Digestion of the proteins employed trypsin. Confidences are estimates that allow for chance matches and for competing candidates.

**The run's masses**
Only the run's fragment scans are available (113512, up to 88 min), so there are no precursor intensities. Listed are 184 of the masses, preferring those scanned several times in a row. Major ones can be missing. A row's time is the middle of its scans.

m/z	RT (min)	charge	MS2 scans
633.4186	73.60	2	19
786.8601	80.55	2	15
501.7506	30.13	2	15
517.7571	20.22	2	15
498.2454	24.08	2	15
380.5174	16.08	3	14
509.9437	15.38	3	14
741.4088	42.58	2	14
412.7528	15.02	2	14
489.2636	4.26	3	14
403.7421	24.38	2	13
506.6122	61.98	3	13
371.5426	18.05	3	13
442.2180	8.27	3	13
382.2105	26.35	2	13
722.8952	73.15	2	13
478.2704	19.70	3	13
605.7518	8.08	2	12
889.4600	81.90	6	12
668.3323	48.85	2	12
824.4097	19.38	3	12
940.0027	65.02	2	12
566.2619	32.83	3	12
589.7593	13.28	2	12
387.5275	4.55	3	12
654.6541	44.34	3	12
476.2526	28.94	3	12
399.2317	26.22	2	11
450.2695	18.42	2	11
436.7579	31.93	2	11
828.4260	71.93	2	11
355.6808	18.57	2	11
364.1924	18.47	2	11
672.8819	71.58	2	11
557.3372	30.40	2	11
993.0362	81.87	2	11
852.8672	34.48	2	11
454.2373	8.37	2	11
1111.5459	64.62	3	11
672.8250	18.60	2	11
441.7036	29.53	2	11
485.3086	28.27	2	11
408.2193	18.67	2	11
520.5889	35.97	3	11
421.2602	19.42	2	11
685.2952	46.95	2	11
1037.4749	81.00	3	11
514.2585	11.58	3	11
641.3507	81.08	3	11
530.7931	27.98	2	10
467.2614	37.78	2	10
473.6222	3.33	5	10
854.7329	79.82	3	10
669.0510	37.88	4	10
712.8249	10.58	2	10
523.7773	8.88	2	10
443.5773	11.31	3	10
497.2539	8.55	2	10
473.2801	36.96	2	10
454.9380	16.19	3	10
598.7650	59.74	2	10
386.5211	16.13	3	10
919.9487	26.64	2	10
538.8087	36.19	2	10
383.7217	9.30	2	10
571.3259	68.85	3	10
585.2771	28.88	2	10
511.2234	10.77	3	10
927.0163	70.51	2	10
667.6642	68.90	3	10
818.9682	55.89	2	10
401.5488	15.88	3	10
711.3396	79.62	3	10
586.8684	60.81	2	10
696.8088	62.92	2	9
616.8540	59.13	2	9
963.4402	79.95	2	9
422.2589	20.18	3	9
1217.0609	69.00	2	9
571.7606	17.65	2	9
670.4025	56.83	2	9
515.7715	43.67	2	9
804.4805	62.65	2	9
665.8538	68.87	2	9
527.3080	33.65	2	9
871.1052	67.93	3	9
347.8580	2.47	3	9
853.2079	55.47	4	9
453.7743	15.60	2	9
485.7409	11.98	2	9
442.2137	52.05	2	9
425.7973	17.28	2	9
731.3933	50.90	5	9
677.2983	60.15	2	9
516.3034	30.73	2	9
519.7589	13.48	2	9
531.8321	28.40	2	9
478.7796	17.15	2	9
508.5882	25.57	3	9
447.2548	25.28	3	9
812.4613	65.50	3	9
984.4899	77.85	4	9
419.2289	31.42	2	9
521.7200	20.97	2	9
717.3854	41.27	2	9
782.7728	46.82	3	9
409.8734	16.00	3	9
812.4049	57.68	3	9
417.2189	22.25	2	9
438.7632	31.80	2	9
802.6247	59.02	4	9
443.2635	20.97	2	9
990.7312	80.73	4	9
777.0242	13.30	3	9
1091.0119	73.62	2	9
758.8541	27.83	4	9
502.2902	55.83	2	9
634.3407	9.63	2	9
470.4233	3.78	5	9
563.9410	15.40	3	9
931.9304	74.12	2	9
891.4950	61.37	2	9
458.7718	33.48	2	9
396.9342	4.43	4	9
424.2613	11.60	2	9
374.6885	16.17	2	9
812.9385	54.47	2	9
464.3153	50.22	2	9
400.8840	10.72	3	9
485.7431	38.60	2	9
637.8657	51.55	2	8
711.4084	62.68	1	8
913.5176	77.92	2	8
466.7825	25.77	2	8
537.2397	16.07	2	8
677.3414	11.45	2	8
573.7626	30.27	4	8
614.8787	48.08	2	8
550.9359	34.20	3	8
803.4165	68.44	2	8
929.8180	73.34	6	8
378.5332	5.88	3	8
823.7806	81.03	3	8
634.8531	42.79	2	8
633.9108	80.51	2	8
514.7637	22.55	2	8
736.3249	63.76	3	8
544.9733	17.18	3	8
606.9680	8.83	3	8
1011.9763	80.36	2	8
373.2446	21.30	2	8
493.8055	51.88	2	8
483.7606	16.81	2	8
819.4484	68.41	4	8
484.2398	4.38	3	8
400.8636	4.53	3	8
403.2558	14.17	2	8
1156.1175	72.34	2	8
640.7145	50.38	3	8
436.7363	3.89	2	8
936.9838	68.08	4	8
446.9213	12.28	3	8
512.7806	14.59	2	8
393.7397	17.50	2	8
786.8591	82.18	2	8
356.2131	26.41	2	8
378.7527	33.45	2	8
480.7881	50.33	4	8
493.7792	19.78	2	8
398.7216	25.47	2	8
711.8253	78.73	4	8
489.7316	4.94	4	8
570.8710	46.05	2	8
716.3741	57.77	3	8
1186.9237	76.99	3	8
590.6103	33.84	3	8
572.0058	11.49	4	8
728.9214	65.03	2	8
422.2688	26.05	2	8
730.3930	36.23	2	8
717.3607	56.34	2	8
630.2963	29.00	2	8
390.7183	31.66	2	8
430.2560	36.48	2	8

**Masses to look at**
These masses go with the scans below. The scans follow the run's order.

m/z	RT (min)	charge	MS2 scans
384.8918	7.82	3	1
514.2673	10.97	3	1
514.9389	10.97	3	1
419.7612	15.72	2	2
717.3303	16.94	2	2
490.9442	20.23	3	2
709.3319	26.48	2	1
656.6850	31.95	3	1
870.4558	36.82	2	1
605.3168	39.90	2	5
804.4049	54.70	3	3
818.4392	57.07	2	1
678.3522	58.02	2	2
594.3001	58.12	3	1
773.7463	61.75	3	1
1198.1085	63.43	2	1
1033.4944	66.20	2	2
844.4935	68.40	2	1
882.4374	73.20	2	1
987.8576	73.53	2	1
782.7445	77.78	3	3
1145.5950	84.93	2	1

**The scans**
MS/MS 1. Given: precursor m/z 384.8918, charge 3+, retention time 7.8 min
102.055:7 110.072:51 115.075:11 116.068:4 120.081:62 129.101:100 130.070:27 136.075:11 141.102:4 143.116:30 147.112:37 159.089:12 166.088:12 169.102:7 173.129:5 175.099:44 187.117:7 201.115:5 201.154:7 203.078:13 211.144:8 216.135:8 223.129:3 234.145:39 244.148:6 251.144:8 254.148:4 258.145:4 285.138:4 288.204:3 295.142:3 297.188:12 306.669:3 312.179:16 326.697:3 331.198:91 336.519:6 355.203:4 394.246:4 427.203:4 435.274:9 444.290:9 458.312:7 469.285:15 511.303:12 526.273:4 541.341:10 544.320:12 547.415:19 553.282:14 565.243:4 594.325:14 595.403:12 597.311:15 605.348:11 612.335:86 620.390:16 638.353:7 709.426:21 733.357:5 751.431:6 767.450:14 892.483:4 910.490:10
Interpreted peaks: y1 147.112, y2 234.145, y3 331.198, y4 444.290, y5 541.341, y7 709.426, b6 612.335, b6(2+) 306.669, b7(2+) 355.203, y2-H2O 216.135, b6-H2O 594.325, internal KPAP 394.246
Candidate sequences:
- DSLKPAPLPSK [near certain, 99%]

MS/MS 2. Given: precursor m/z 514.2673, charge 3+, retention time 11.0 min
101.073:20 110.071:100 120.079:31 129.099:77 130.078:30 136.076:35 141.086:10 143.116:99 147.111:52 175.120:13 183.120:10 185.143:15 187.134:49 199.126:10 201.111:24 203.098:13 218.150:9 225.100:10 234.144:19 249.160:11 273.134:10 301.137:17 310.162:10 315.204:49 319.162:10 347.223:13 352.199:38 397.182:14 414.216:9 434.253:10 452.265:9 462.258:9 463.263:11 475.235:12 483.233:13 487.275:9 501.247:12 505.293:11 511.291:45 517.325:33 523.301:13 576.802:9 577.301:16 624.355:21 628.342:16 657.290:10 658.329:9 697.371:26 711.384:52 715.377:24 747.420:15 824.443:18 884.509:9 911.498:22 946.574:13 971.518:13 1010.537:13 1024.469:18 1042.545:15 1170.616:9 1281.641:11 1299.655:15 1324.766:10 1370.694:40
Interpreted peaks: y1 147.111, y2 234.144, y3 347.223, y4 462.258, y7 747.420, y9 971.518, y10 1042.545, y11 1170.616, y12 1299.655, y13 1370.694, y11-H2O(2+) 576.802, y11-NH3(2+) 577.301, y12-H2O 1281.641, a2 143.116, Imm-H 110.071
Candidate sequences:
- AVAEQASHSVVDLSK [very likely, 90%]

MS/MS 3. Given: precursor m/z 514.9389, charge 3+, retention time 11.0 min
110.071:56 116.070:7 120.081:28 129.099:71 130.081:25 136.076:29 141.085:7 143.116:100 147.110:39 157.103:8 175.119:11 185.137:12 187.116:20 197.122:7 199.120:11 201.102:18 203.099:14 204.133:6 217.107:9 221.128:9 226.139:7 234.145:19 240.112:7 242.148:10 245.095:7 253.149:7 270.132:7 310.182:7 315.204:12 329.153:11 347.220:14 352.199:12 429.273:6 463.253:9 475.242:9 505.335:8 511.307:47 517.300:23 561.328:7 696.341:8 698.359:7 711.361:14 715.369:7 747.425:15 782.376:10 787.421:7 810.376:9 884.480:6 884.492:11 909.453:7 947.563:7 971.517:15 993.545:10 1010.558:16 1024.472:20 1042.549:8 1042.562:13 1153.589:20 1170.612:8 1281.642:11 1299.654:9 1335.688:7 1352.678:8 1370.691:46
Interpreted peaks: y1 147.110, y2 234.145, y5 561.328, y7 747.425, y8 884.480, y9 971.517, y10 1042.549, y11 1170.612, y12 1299.654, y13 1370.691, b3 242.148, y11-NH3 1153.589, y12-H2O 1281.642, y13-H2O 1352.678, a2 143.116, Imm-H 110.071
Candidate sequences:
- AVAEQASHSVVDLSK picked at isotope +2 [near certain, 99%]

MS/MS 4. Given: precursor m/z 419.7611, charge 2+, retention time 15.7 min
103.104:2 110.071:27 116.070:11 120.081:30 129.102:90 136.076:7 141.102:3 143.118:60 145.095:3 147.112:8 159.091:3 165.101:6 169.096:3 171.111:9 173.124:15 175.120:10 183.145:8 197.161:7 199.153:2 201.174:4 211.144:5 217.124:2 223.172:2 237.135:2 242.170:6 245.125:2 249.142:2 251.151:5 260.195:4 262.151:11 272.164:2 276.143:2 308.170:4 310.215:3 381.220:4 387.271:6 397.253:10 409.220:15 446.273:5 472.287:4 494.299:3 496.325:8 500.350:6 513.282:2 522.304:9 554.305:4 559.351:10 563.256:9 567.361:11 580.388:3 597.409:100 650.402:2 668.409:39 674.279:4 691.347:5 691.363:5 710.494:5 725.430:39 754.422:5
Interpreted peaks: y1 147.112, y2 260.195, y3 397.253, y4 496.325, y5 567.361, y6 668.409, b2 171.111, b3 272.164, y1-H2O 129.102, y6-H2O 650.402, a2 143.118, internal AVH 308.170, internal TAVH 409.220, Imm-H 110.071
Candidate sequences:
- GITAVHIK [near certain, 99%]

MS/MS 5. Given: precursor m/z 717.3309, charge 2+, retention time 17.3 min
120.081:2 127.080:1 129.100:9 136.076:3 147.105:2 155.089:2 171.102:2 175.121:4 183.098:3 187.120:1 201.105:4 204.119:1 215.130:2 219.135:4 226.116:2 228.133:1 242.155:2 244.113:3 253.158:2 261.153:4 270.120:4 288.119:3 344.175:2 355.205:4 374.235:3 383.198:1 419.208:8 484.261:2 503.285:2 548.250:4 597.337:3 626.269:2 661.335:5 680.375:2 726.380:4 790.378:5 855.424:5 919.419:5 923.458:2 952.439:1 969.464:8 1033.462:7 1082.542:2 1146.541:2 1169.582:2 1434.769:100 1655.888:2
Interpreted peaks: y1 175.121, y3 419.208, y4 548.250, y5 661.335, y6 790.378, y7 919.419, y8 1033.462, y9 1146.541, b3 288.119, y5-CH4SO 597.337, y6-CH4SO 726.380, y7-CH4SO 855.424, y8-CH4SO 969.464, y9-CH4SO 1082.542, y10-CH4SO 1169.582
Candidate sequences:
- EASLNEELEPM[+15.9949]R [near certain, 99%]

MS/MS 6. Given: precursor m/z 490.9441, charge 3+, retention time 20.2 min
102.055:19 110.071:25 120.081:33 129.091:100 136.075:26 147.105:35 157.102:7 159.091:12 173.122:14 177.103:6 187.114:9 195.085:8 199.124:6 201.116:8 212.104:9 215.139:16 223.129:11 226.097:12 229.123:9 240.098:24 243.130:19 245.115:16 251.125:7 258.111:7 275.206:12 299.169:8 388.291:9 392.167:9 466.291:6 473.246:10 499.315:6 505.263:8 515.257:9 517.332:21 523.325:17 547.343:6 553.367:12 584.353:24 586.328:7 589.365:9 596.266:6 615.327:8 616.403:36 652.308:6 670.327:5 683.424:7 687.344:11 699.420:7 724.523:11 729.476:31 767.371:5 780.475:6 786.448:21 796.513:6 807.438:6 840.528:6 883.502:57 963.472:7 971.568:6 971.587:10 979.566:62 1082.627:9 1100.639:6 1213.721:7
Interpreted peaks: y2 275.206, y3 388.291, y4 517.332, y5 616.403, y6 729.476, y4-H2O 499.315, b5-H2O 596.266, Imm-E 102.055
Candidate sequences:
- DQLEQQLVELKK [very likely, 90%]

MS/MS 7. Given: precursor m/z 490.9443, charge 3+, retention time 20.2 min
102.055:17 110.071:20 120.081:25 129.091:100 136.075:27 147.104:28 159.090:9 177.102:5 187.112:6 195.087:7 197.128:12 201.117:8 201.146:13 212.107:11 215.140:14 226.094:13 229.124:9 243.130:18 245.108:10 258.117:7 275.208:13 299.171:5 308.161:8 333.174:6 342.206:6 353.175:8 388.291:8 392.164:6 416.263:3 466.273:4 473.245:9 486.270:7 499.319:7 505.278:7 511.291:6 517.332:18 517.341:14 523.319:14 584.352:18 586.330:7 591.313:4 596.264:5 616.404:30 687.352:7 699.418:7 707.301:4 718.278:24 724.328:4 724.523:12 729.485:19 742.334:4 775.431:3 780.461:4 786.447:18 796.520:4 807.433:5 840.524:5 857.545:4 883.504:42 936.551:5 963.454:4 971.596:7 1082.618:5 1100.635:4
The same precursor as scan 6 and at about the same time. Recurring here: scan 6's y2, y3, y4, y5 and y6.
Interpreted peaks: y2 275.208, y3 388.291, y4 517.332, y5 616.404, y6 729.485, y7 857.545, b6 742.334, y4-H2O 499.319, y7-NH3 840.524, b5-H2O 596.264, b6-H2O 724.328, Imm-E 102.055
Candidate sequences:
- DQLEQQLVELKK [near certain, 98%]

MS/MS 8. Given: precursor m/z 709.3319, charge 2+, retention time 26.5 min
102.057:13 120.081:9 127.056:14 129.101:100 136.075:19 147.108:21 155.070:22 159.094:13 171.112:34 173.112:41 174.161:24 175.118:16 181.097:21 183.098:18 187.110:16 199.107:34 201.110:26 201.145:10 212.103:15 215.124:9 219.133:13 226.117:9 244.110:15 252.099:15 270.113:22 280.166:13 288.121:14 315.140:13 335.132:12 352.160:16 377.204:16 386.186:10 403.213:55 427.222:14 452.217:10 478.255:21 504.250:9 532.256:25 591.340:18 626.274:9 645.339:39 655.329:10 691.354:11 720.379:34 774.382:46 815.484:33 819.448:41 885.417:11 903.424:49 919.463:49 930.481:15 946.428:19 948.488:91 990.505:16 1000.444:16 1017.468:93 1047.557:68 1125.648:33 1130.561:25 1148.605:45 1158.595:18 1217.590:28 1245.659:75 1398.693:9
Against scan 5, this peptide measures about 16.00 Da lighter. Recurring here: that scan's b3 and y1. Shifted by that mass: that scan's y3 to 403.213, y4 to 532.256, y5 to 645.339, y6 to 774.382, y7 to 903.424.
Interpreted peaks: y1 175.118, y3 403.213, y4 532.256, y5 645.339, y6 774.382, y7 903.424, y7(2+) 452.217, y8 1017.468, y9 1130.561, y10 1217.590, b3 288.121, y3-NH3 386.186, y7-H2O 885.417, y8-NH3 1000.444, b6-H2O 626.274, a1 102.057
Candidate sequences:
- EASLNEELEPMR [near certain, 99%]

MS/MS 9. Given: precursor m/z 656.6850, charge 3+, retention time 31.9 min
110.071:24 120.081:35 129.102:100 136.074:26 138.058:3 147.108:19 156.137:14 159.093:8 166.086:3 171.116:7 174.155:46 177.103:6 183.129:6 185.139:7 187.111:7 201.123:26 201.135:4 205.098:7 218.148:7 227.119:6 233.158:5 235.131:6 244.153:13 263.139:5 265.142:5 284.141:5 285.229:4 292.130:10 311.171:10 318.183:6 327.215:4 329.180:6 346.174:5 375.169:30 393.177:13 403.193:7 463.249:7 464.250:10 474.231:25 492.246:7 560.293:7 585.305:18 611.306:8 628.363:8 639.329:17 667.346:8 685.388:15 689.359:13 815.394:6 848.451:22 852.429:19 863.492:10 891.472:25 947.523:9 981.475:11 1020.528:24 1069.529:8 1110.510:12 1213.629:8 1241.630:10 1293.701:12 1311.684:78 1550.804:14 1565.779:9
Interpreted peaks: y2 218.148, y6 628.363, y7 685.388, y8 848.451, y9 947.523, y11 1213.629, y14 1550.804, b2 205.098, b3 318.183, b8 891.472, b9 1020.528, b10(2+) 560.293, b14 1565.779, y1-H2O 129.102, y2-NH3 201.123, a2 177.103, a8 863.492, Imm-H 110.071, Imm-F 120.081, Imm-Y 136.074
Candidate sequences:
- FGIVHSLHEVYGPEIAAK picked at isotope +1 [near certain, 99%]

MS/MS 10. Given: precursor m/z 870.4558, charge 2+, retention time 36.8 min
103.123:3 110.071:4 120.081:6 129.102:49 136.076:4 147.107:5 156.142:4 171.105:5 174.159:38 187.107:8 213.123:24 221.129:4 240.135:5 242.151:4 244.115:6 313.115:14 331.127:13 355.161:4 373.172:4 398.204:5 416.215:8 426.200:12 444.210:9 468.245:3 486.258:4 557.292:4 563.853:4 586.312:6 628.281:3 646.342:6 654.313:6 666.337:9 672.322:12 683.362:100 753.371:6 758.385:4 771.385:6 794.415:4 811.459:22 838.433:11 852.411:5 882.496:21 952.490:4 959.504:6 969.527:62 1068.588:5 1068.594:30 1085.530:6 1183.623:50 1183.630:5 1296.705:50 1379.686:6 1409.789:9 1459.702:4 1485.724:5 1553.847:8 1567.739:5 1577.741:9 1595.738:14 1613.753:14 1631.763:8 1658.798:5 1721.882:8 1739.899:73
Interpreted peaks: y5 586.312, y6 683.362, y7 811.459, y8 882.496, y9 969.527, y10 1068.594, y11 1183.623, y12 1296.705, y13 1409.789, y15 1553.847, b4 331.127, b5 444.210, b6 557.292, b7 672.322, b8 771.385, y6-NH3 666.337, b4-H2O 313.115, b5-H2O 426.200, b7-H2O 654.313, b8-H2O 753.371, a5 416.215, prec 1739.899, internal VS 187.107, internal DGSI 373.172
Candidate sequences:
- ADGSILDVSAKPPAGWR [near certain, 99%]

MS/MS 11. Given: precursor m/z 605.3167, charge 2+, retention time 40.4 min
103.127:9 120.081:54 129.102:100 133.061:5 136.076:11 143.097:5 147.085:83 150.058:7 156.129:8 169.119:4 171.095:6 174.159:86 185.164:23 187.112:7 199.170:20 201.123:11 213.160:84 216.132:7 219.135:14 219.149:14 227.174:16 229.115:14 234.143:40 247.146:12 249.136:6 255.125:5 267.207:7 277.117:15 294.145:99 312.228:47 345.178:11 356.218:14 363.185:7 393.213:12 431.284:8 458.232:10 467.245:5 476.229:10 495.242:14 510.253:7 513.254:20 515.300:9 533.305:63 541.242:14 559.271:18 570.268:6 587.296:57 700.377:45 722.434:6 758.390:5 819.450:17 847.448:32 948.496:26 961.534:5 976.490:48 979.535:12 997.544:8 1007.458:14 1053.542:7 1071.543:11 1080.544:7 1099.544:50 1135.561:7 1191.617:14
Interpreted peaks: no assignments
Candidate sequences: unknown

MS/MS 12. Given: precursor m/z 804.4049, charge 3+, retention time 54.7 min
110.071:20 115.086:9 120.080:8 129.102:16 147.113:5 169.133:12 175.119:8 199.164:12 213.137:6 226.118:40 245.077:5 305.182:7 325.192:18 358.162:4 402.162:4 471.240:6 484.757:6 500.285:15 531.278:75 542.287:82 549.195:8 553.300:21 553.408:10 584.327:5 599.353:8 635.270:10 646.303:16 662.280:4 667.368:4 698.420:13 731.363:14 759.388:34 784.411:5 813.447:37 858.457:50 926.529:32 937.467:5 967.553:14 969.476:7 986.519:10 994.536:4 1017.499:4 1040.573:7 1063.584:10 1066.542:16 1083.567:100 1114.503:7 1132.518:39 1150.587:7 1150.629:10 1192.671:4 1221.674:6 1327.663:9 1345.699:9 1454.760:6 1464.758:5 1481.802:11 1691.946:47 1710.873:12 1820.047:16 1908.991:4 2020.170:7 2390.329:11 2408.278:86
Interpreted peaks: y1 147.113, y3 305.182, y5 531.278, y6 646.303, y7 759.388, y8 858.457, y9 986.519, y10 1083.567, y10(2+) 542.287, b4 471.240, b5 584.327, b6 731.363, b9 1017.499, b10 1132.518, y1-H2O 129.102, y9-H2O(2+) 484.757, y10-NH3 1066.542, b6-CH4SO 667.368, b10-H2O 1114.503, internal PQ 226.118, internal DE 245.077, internal LDE 358.162, internal ASQD 402.162, internal PQVLD 553.300
Candidate sequences:
- LLDELM[+15.9949]ASQDPVPQVLDPESAK [near certain, 99%]

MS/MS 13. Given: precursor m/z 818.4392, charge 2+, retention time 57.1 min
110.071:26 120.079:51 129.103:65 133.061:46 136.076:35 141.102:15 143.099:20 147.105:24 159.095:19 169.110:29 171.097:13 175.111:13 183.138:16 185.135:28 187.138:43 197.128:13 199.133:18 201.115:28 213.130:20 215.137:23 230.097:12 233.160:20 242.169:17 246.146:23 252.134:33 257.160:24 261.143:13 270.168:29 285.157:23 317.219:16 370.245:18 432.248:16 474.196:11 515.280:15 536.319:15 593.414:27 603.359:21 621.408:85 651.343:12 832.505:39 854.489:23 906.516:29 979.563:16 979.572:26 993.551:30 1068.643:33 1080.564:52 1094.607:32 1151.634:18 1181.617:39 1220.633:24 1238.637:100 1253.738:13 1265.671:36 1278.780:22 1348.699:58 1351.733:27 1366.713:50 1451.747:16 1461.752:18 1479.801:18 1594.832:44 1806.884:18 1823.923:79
Interpreted peaks: y4 536.319, y5 651.343, y8 906.516, y9 993.551, y10 1080.564, y11 1181.617, y12 1238.637, y13 1351.733, b4 285.157, b16 1461.752, y12-H2O 1220.633, a4 257.160, Imm-F 120.079
Candidate sequences:
- GGGLLGTSSGVVDLTFR [near certain, 99%]

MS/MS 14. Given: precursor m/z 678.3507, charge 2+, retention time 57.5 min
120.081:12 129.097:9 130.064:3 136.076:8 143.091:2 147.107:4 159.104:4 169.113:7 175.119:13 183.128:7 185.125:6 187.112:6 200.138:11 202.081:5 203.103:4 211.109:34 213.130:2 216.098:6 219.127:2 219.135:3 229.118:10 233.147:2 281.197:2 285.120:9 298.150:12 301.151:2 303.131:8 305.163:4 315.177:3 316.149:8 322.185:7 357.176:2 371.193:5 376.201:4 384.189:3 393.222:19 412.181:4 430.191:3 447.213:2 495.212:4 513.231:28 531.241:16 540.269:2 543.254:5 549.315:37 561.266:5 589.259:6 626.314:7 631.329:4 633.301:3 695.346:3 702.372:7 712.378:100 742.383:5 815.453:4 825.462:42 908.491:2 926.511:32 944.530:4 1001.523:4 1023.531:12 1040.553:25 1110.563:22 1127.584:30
Interpreted peaks: y1 175.119, y2 322.185, y3 393.222, y5 549.315, y6 712.378, y7 825.462, y8 926.511, y9 1040.553, y10 1127.584, b2 229.118, b3 316.149, b4 430.191, b5 531.241, y2-NH3 305.163, y3-NH3 376.201, y6-NH3 695.346, y8-H2O 908.491, y9-NH3 1023.531, y10-NH3 1110.563, b2-H2O 211.109, b4-H2O 412.181, b5-H2O 513.231, b6-H2O 626.314, internal SN 202.081, internal NT 216.098, internal SNT-H2O 285.120, internal VSN 301.151, internal SNT 303.131, Imm-F 120.081, Imm-Y 136.076
Candidate sequences:
- [+42.0106]-SVSNTIYGVAFR [near certain, 99%]

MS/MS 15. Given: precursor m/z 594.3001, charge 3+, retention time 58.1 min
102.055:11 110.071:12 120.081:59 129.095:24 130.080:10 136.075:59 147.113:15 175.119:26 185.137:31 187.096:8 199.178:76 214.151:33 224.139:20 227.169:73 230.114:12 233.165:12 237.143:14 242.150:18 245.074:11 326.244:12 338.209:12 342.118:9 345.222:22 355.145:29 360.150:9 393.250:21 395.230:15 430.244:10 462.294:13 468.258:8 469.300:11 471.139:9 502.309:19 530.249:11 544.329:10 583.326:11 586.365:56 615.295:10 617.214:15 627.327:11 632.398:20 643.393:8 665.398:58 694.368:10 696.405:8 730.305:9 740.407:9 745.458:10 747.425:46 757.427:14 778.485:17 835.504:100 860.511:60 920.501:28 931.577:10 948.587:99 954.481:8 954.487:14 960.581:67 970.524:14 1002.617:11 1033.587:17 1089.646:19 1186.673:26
Interpreted peaks: y1 147.113, y4 544.329, y5 643.393, y6 757.427, y7 920.501, y8 1033.587, y6-NH3 740.407, b4-NH3 471.139, b5-H2O 617.214, b6-H2O 730.305, Imm-E 102.055, Imm-H 110.071, Imm-F 120.081, Imm-Y 136.075
Candidate sequences:
- QDDEFILYNVHLFK [very likely, 90%]
Probable co-eluting peptide: LLVLDGLTLTK, charge 2, m/z 593.38; its peaks: b3 326.244, y4 462.294, y6 632.398, y7 747.425, y8 860.511

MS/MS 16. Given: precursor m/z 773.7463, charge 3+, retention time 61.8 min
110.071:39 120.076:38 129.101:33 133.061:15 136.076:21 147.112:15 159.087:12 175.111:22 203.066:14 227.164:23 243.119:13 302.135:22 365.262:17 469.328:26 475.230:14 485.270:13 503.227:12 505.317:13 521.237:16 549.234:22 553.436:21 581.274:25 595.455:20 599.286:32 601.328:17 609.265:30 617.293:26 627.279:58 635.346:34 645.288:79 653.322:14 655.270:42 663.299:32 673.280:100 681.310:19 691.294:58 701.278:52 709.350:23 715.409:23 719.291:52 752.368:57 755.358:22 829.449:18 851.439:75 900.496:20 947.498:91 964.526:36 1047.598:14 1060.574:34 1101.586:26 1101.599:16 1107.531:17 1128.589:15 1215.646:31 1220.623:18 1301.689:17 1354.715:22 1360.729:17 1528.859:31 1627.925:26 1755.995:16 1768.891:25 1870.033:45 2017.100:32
Interpreted peaks: y7 752.368, y8 851.439, y9 964.526, y10 1101.586, y12 1301.689, y13(2+) 715.409, y14 1528.859, y15 1627.925, y16 1755.995, y17 1870.033, y18 2017.100, b2 203.066, b3 302.135, b12 1354.715, y9-NH3 947.498, Imm-H 110.071, Imm-Y 136.076
Candidate sequences:
- SDVFNQVVKSIHIVGSYVGNR picked at isotope +1 [near certain, 99%]

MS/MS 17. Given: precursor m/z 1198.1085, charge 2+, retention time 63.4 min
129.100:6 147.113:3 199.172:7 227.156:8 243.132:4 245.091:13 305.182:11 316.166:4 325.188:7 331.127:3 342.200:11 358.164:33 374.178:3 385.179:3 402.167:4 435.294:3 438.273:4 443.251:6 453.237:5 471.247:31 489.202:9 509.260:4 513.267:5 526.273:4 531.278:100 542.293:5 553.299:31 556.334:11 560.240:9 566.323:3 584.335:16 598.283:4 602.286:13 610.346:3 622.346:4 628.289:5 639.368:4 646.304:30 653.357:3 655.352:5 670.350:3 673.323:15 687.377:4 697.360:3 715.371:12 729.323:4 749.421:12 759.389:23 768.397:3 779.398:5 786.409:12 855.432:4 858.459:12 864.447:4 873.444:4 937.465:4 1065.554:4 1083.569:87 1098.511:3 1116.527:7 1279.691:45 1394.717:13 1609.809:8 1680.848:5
Relative to scan 12, the neutral mass is about 15.99 Da lighter. Recurring here: that scan's b5, y1, y3, y5, y6, y7, y8 and y10. Moved by the same mass: that scan's b6 to 715.371, b10 to 1116.527.
Interpreted peaks: y1 147.113, y3 305.182, y5 531.278, y6 646.304, y7 759.389, y8 858.459, y10 1083.569, y12 1279.691, y13 1394.717, y15 1609.809, y16 1680.848, b3 342.200, b4 471.247, b5 584.335, b6 715.371, b7 786.409, b8 873.444, b10 1116.527, y5-H2O 513.267, y6-H2O 628.289, y10-H2O 1065.554, b4-H2O 453.237, b5-H2O 566.323, b6-H2O 697.360, b7-H2O 768.397, b8-H2O 855.432, b10-H2O 1098.511, a4 443.251, a5 556.334, a6 687.377, internal EL 243.132, internal VPQ 325.188, internal SQD 331.127, internal LDE 358.164, internal ELM 374.178, internal PQVL 438.273, internal DELM 489.202, internal PQVLD 553.299
Candidate sequences:
- LLDELMASQDPVPQVLDPESAK [near certain, 99%]

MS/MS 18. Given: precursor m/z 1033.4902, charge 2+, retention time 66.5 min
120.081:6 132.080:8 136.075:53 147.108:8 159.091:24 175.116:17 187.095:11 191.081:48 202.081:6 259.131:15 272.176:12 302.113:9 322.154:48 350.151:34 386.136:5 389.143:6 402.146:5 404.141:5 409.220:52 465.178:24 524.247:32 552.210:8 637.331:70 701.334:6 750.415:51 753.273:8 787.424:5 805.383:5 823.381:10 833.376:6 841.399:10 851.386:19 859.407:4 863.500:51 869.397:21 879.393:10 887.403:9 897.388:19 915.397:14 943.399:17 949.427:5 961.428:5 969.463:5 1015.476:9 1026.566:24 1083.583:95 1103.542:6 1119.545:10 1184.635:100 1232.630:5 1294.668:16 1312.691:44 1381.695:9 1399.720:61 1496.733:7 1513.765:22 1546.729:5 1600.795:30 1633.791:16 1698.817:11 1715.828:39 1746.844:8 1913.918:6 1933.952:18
Interpreted peaks: y3 409.220, y4 524.247, y5 637.331, y6 750.415, y7 863.500, y8 1026.566, y9 1083.583, y10 1184.635, y11 1312.691, y12 1399.720, y13 1513.765, y14 1600.795, y15 1715.828, b2 350.151, b3 465.178, b4 552.210, y13-NH3 1496.733, a2 322.154, internal SN 202.081, internal WD 302.113, internal WDS 389.143, internal DSNS 404.141, Imm-F 120.081, Imm-Y 136.075, Imm-W 159.091
Candidate sequences:
- YWDSNSQTGYLILDSFR picked at isotope +1 [near certain, 99%]

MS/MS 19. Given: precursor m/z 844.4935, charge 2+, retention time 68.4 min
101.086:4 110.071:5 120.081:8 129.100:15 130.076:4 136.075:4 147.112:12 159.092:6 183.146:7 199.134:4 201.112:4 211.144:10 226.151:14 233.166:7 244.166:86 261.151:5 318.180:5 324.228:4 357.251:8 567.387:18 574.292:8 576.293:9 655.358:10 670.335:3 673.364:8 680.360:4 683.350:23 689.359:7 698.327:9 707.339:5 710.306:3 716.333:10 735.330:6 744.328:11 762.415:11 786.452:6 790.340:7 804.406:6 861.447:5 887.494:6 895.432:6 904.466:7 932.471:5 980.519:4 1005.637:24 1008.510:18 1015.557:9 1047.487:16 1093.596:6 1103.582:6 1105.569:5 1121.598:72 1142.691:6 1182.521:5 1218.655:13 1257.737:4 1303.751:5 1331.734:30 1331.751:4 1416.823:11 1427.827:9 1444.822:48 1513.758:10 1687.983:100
Interpreted peaks: y1 147.112, y2 244.166, y3 357.251, y5 567.387, y9 1005.637, y10 1142.691, y11 1257.737, y13 1427.827, b3 318.180, b6 683.350, b8 895.432, b9 1008.510, b10 1121.598, b11 1218.655, b12 1331.734, b13 1444.822, b10-H2O 1103.582, a2 233.166, a6 655.358, a9 980.519, a13 1416.823, prec 1687.983, internal IP 211.144, internal LIP 324.228, Imm-H 110.071, Imm-F 120.081
Candidate sequences:
- FLGLDHPDLIPLLPK [near certain, 99%]

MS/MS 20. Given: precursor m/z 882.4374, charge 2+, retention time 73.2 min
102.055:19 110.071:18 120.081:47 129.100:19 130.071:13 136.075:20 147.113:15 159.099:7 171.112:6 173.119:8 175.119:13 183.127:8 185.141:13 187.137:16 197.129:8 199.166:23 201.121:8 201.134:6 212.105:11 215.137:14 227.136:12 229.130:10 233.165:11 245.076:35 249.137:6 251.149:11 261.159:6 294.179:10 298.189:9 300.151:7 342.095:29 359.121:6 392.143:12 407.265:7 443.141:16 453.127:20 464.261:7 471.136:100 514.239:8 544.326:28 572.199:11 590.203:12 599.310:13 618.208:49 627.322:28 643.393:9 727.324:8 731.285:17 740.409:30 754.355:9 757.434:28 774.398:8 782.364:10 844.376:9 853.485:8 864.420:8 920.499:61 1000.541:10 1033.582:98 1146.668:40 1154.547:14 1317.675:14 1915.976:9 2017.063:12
Compared with scan 15, the neutral mass is about 17.02 Da lighter. Shared peaks include scan 15's y1, y4, y5, y6, y7 and y8.
Interpreted peaks: y1 147.113, y2 294.179, y3 407.265, y4 544.326, y5 643.393, y6 757.434, y7 920.499, y8 1033.582, y9 1146.668, b3 342.095, b4 471.136, b5 618.208, b6 731.285, b7 844.376, y6-NH3 740.409, b4-H2O 453.127, a4 443.141, internal FI-CO 233.165, internal DE 245.076, internal HL 251.149, internal FI 261.159, internal DEF 392.143, internal NVHL 464.261, internal YNVH 514.239, Imm-E 102.055, Imm-H 110.071, Imm-F 120.081, Imm-Y 136.075
Candidate sequences:
- [-17.0265]-QDDEFILYNVHLFK [near certain, 99%]

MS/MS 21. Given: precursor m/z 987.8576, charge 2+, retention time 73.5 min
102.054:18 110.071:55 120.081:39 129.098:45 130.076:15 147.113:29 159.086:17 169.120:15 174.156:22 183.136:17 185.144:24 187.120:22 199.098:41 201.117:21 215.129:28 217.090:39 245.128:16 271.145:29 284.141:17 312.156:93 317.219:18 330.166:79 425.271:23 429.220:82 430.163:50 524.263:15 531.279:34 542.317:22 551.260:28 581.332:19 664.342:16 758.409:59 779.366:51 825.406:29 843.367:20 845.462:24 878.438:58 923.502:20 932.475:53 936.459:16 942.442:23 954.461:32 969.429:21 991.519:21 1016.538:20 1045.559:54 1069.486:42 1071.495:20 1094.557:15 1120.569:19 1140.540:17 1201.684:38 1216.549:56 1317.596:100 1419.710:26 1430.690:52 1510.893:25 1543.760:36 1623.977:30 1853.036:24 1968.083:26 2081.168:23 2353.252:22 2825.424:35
Interpreted peaks: no assignments
Candidate sequences: none found

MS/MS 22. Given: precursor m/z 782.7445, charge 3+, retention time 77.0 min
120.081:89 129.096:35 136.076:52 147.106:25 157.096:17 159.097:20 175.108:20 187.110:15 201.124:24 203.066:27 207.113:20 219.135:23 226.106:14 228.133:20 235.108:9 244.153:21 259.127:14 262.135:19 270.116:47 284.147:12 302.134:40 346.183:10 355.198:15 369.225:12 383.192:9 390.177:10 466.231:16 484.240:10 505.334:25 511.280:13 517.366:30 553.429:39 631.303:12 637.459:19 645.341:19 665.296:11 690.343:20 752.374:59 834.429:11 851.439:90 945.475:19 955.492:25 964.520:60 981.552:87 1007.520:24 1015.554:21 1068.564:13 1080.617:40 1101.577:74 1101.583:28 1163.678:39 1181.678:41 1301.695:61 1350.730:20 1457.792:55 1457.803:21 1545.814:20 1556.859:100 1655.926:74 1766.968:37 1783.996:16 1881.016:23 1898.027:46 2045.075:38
Interpreted peaks: y3 346.183, y7 752.374, y8 851.439, y9 964.520, y10 1101.583, y12 1301.695, y13 1457.792, y14 1556.859, y15 1655.926, y16 1783.996, y17 1898.027, y18 2045.075, b2 203.066, b3 302.134, y16-NH3 1766.968, y17-NH3 1881.016, internal VG 157.096, internal SI 201.124, internal QV 228.133, internal FNQ 390.177, Imm-F 120.081, Imm-Y 136.076
Candidate sequences:
- SDVFNQVVK[+27.9949]SIHIVGSYVGNR [very likely, 90%]

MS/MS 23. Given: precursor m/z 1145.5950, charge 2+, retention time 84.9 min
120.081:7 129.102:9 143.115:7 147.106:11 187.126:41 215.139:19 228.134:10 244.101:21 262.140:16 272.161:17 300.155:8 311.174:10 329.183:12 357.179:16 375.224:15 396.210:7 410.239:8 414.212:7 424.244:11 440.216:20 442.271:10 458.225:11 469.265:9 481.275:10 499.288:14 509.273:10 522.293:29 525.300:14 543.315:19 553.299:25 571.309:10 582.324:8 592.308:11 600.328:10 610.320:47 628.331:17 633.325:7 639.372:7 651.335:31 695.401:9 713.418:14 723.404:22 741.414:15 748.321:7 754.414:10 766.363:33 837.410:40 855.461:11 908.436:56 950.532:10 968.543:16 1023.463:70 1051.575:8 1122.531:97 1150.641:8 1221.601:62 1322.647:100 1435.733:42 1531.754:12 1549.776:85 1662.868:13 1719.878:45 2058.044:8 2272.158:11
Interpreted peaks: y2 262.140, y3 375.224, y4 522.293, y5 651.335, y6 766.363, y8 908.436, y9 1023.463, y10 1122.531, y11 1221.601, y12 1322.647, y13 1435.733, y14 1549.776, y15 1662.868, y16 1719.878, b2 215.139, b3 272.161, b5 458.225, b6 571.309, b7 628.331, b8 741.414, b9 855.461, b10 968.543, y1-H2O 129.102, y5-H2O 633.325, y14-H2O 1531.754, y20-H2O 2058.044, b5-H2O 440.216, b6-H2O 553.299, b7-H2O 610.320, b8-H2O 723.404, b10-H2O 950.532, b11-H2O 1051.575, b12-H2O 1150.641, a6 543.315, a8 713.418, internal IN 228.134, internal LGE 300.155, internal NLT-H2O 311.174, internal NLT 329.183, internal LGEG 357.179, Imm-F 120.081
Candidate sequences:
- TLGEGLGINLTVVDAADEFLDK [near certain, 98%]

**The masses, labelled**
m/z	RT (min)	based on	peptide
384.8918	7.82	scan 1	DSLKPAPLPSK
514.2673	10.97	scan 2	AVAEQASHSVVDLSK
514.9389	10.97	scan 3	AVAEQASHSVVDLSK picked at isotope +2
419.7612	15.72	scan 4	GITAVHIK
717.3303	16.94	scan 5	EASLNEELEPM[+15.9949]R
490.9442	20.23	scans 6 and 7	DQLEQQLVELKK
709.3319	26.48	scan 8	EASLNEELEPMR
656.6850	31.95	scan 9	FGIVHSLHEVYGPEIAAK picked at isotope +1
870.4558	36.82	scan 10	ADGSILDVSAKPPAGWR
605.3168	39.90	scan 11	unassigned
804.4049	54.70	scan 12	LLDELM[+15.9949]ASQDPVPQVLDPESAK
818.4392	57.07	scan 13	GGGLLGTSSGVVDLTFR
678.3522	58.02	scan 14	[+42.0106]-SVSNTIYGVAFR
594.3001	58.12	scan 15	QDDEFILYNVHLFK
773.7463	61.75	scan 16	SDVFNQVVKSIHIVGSYVGNR picked at isotope +1
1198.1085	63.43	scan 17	LLDELMASQDPVPQVLDPESAK
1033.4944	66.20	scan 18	YWDSNSQTGYLILDSFR picked at isotope +1
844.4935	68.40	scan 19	FLGLDHPDLIPLLPK
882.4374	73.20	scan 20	[-17.0265]-QDDEFILYNVHLFK
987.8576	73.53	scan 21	unassigned
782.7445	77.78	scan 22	SDVFNQVVK[+27.9949]SIHIVGSYVGNR
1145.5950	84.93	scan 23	TLGEGLGINLTVVDAADEFLDK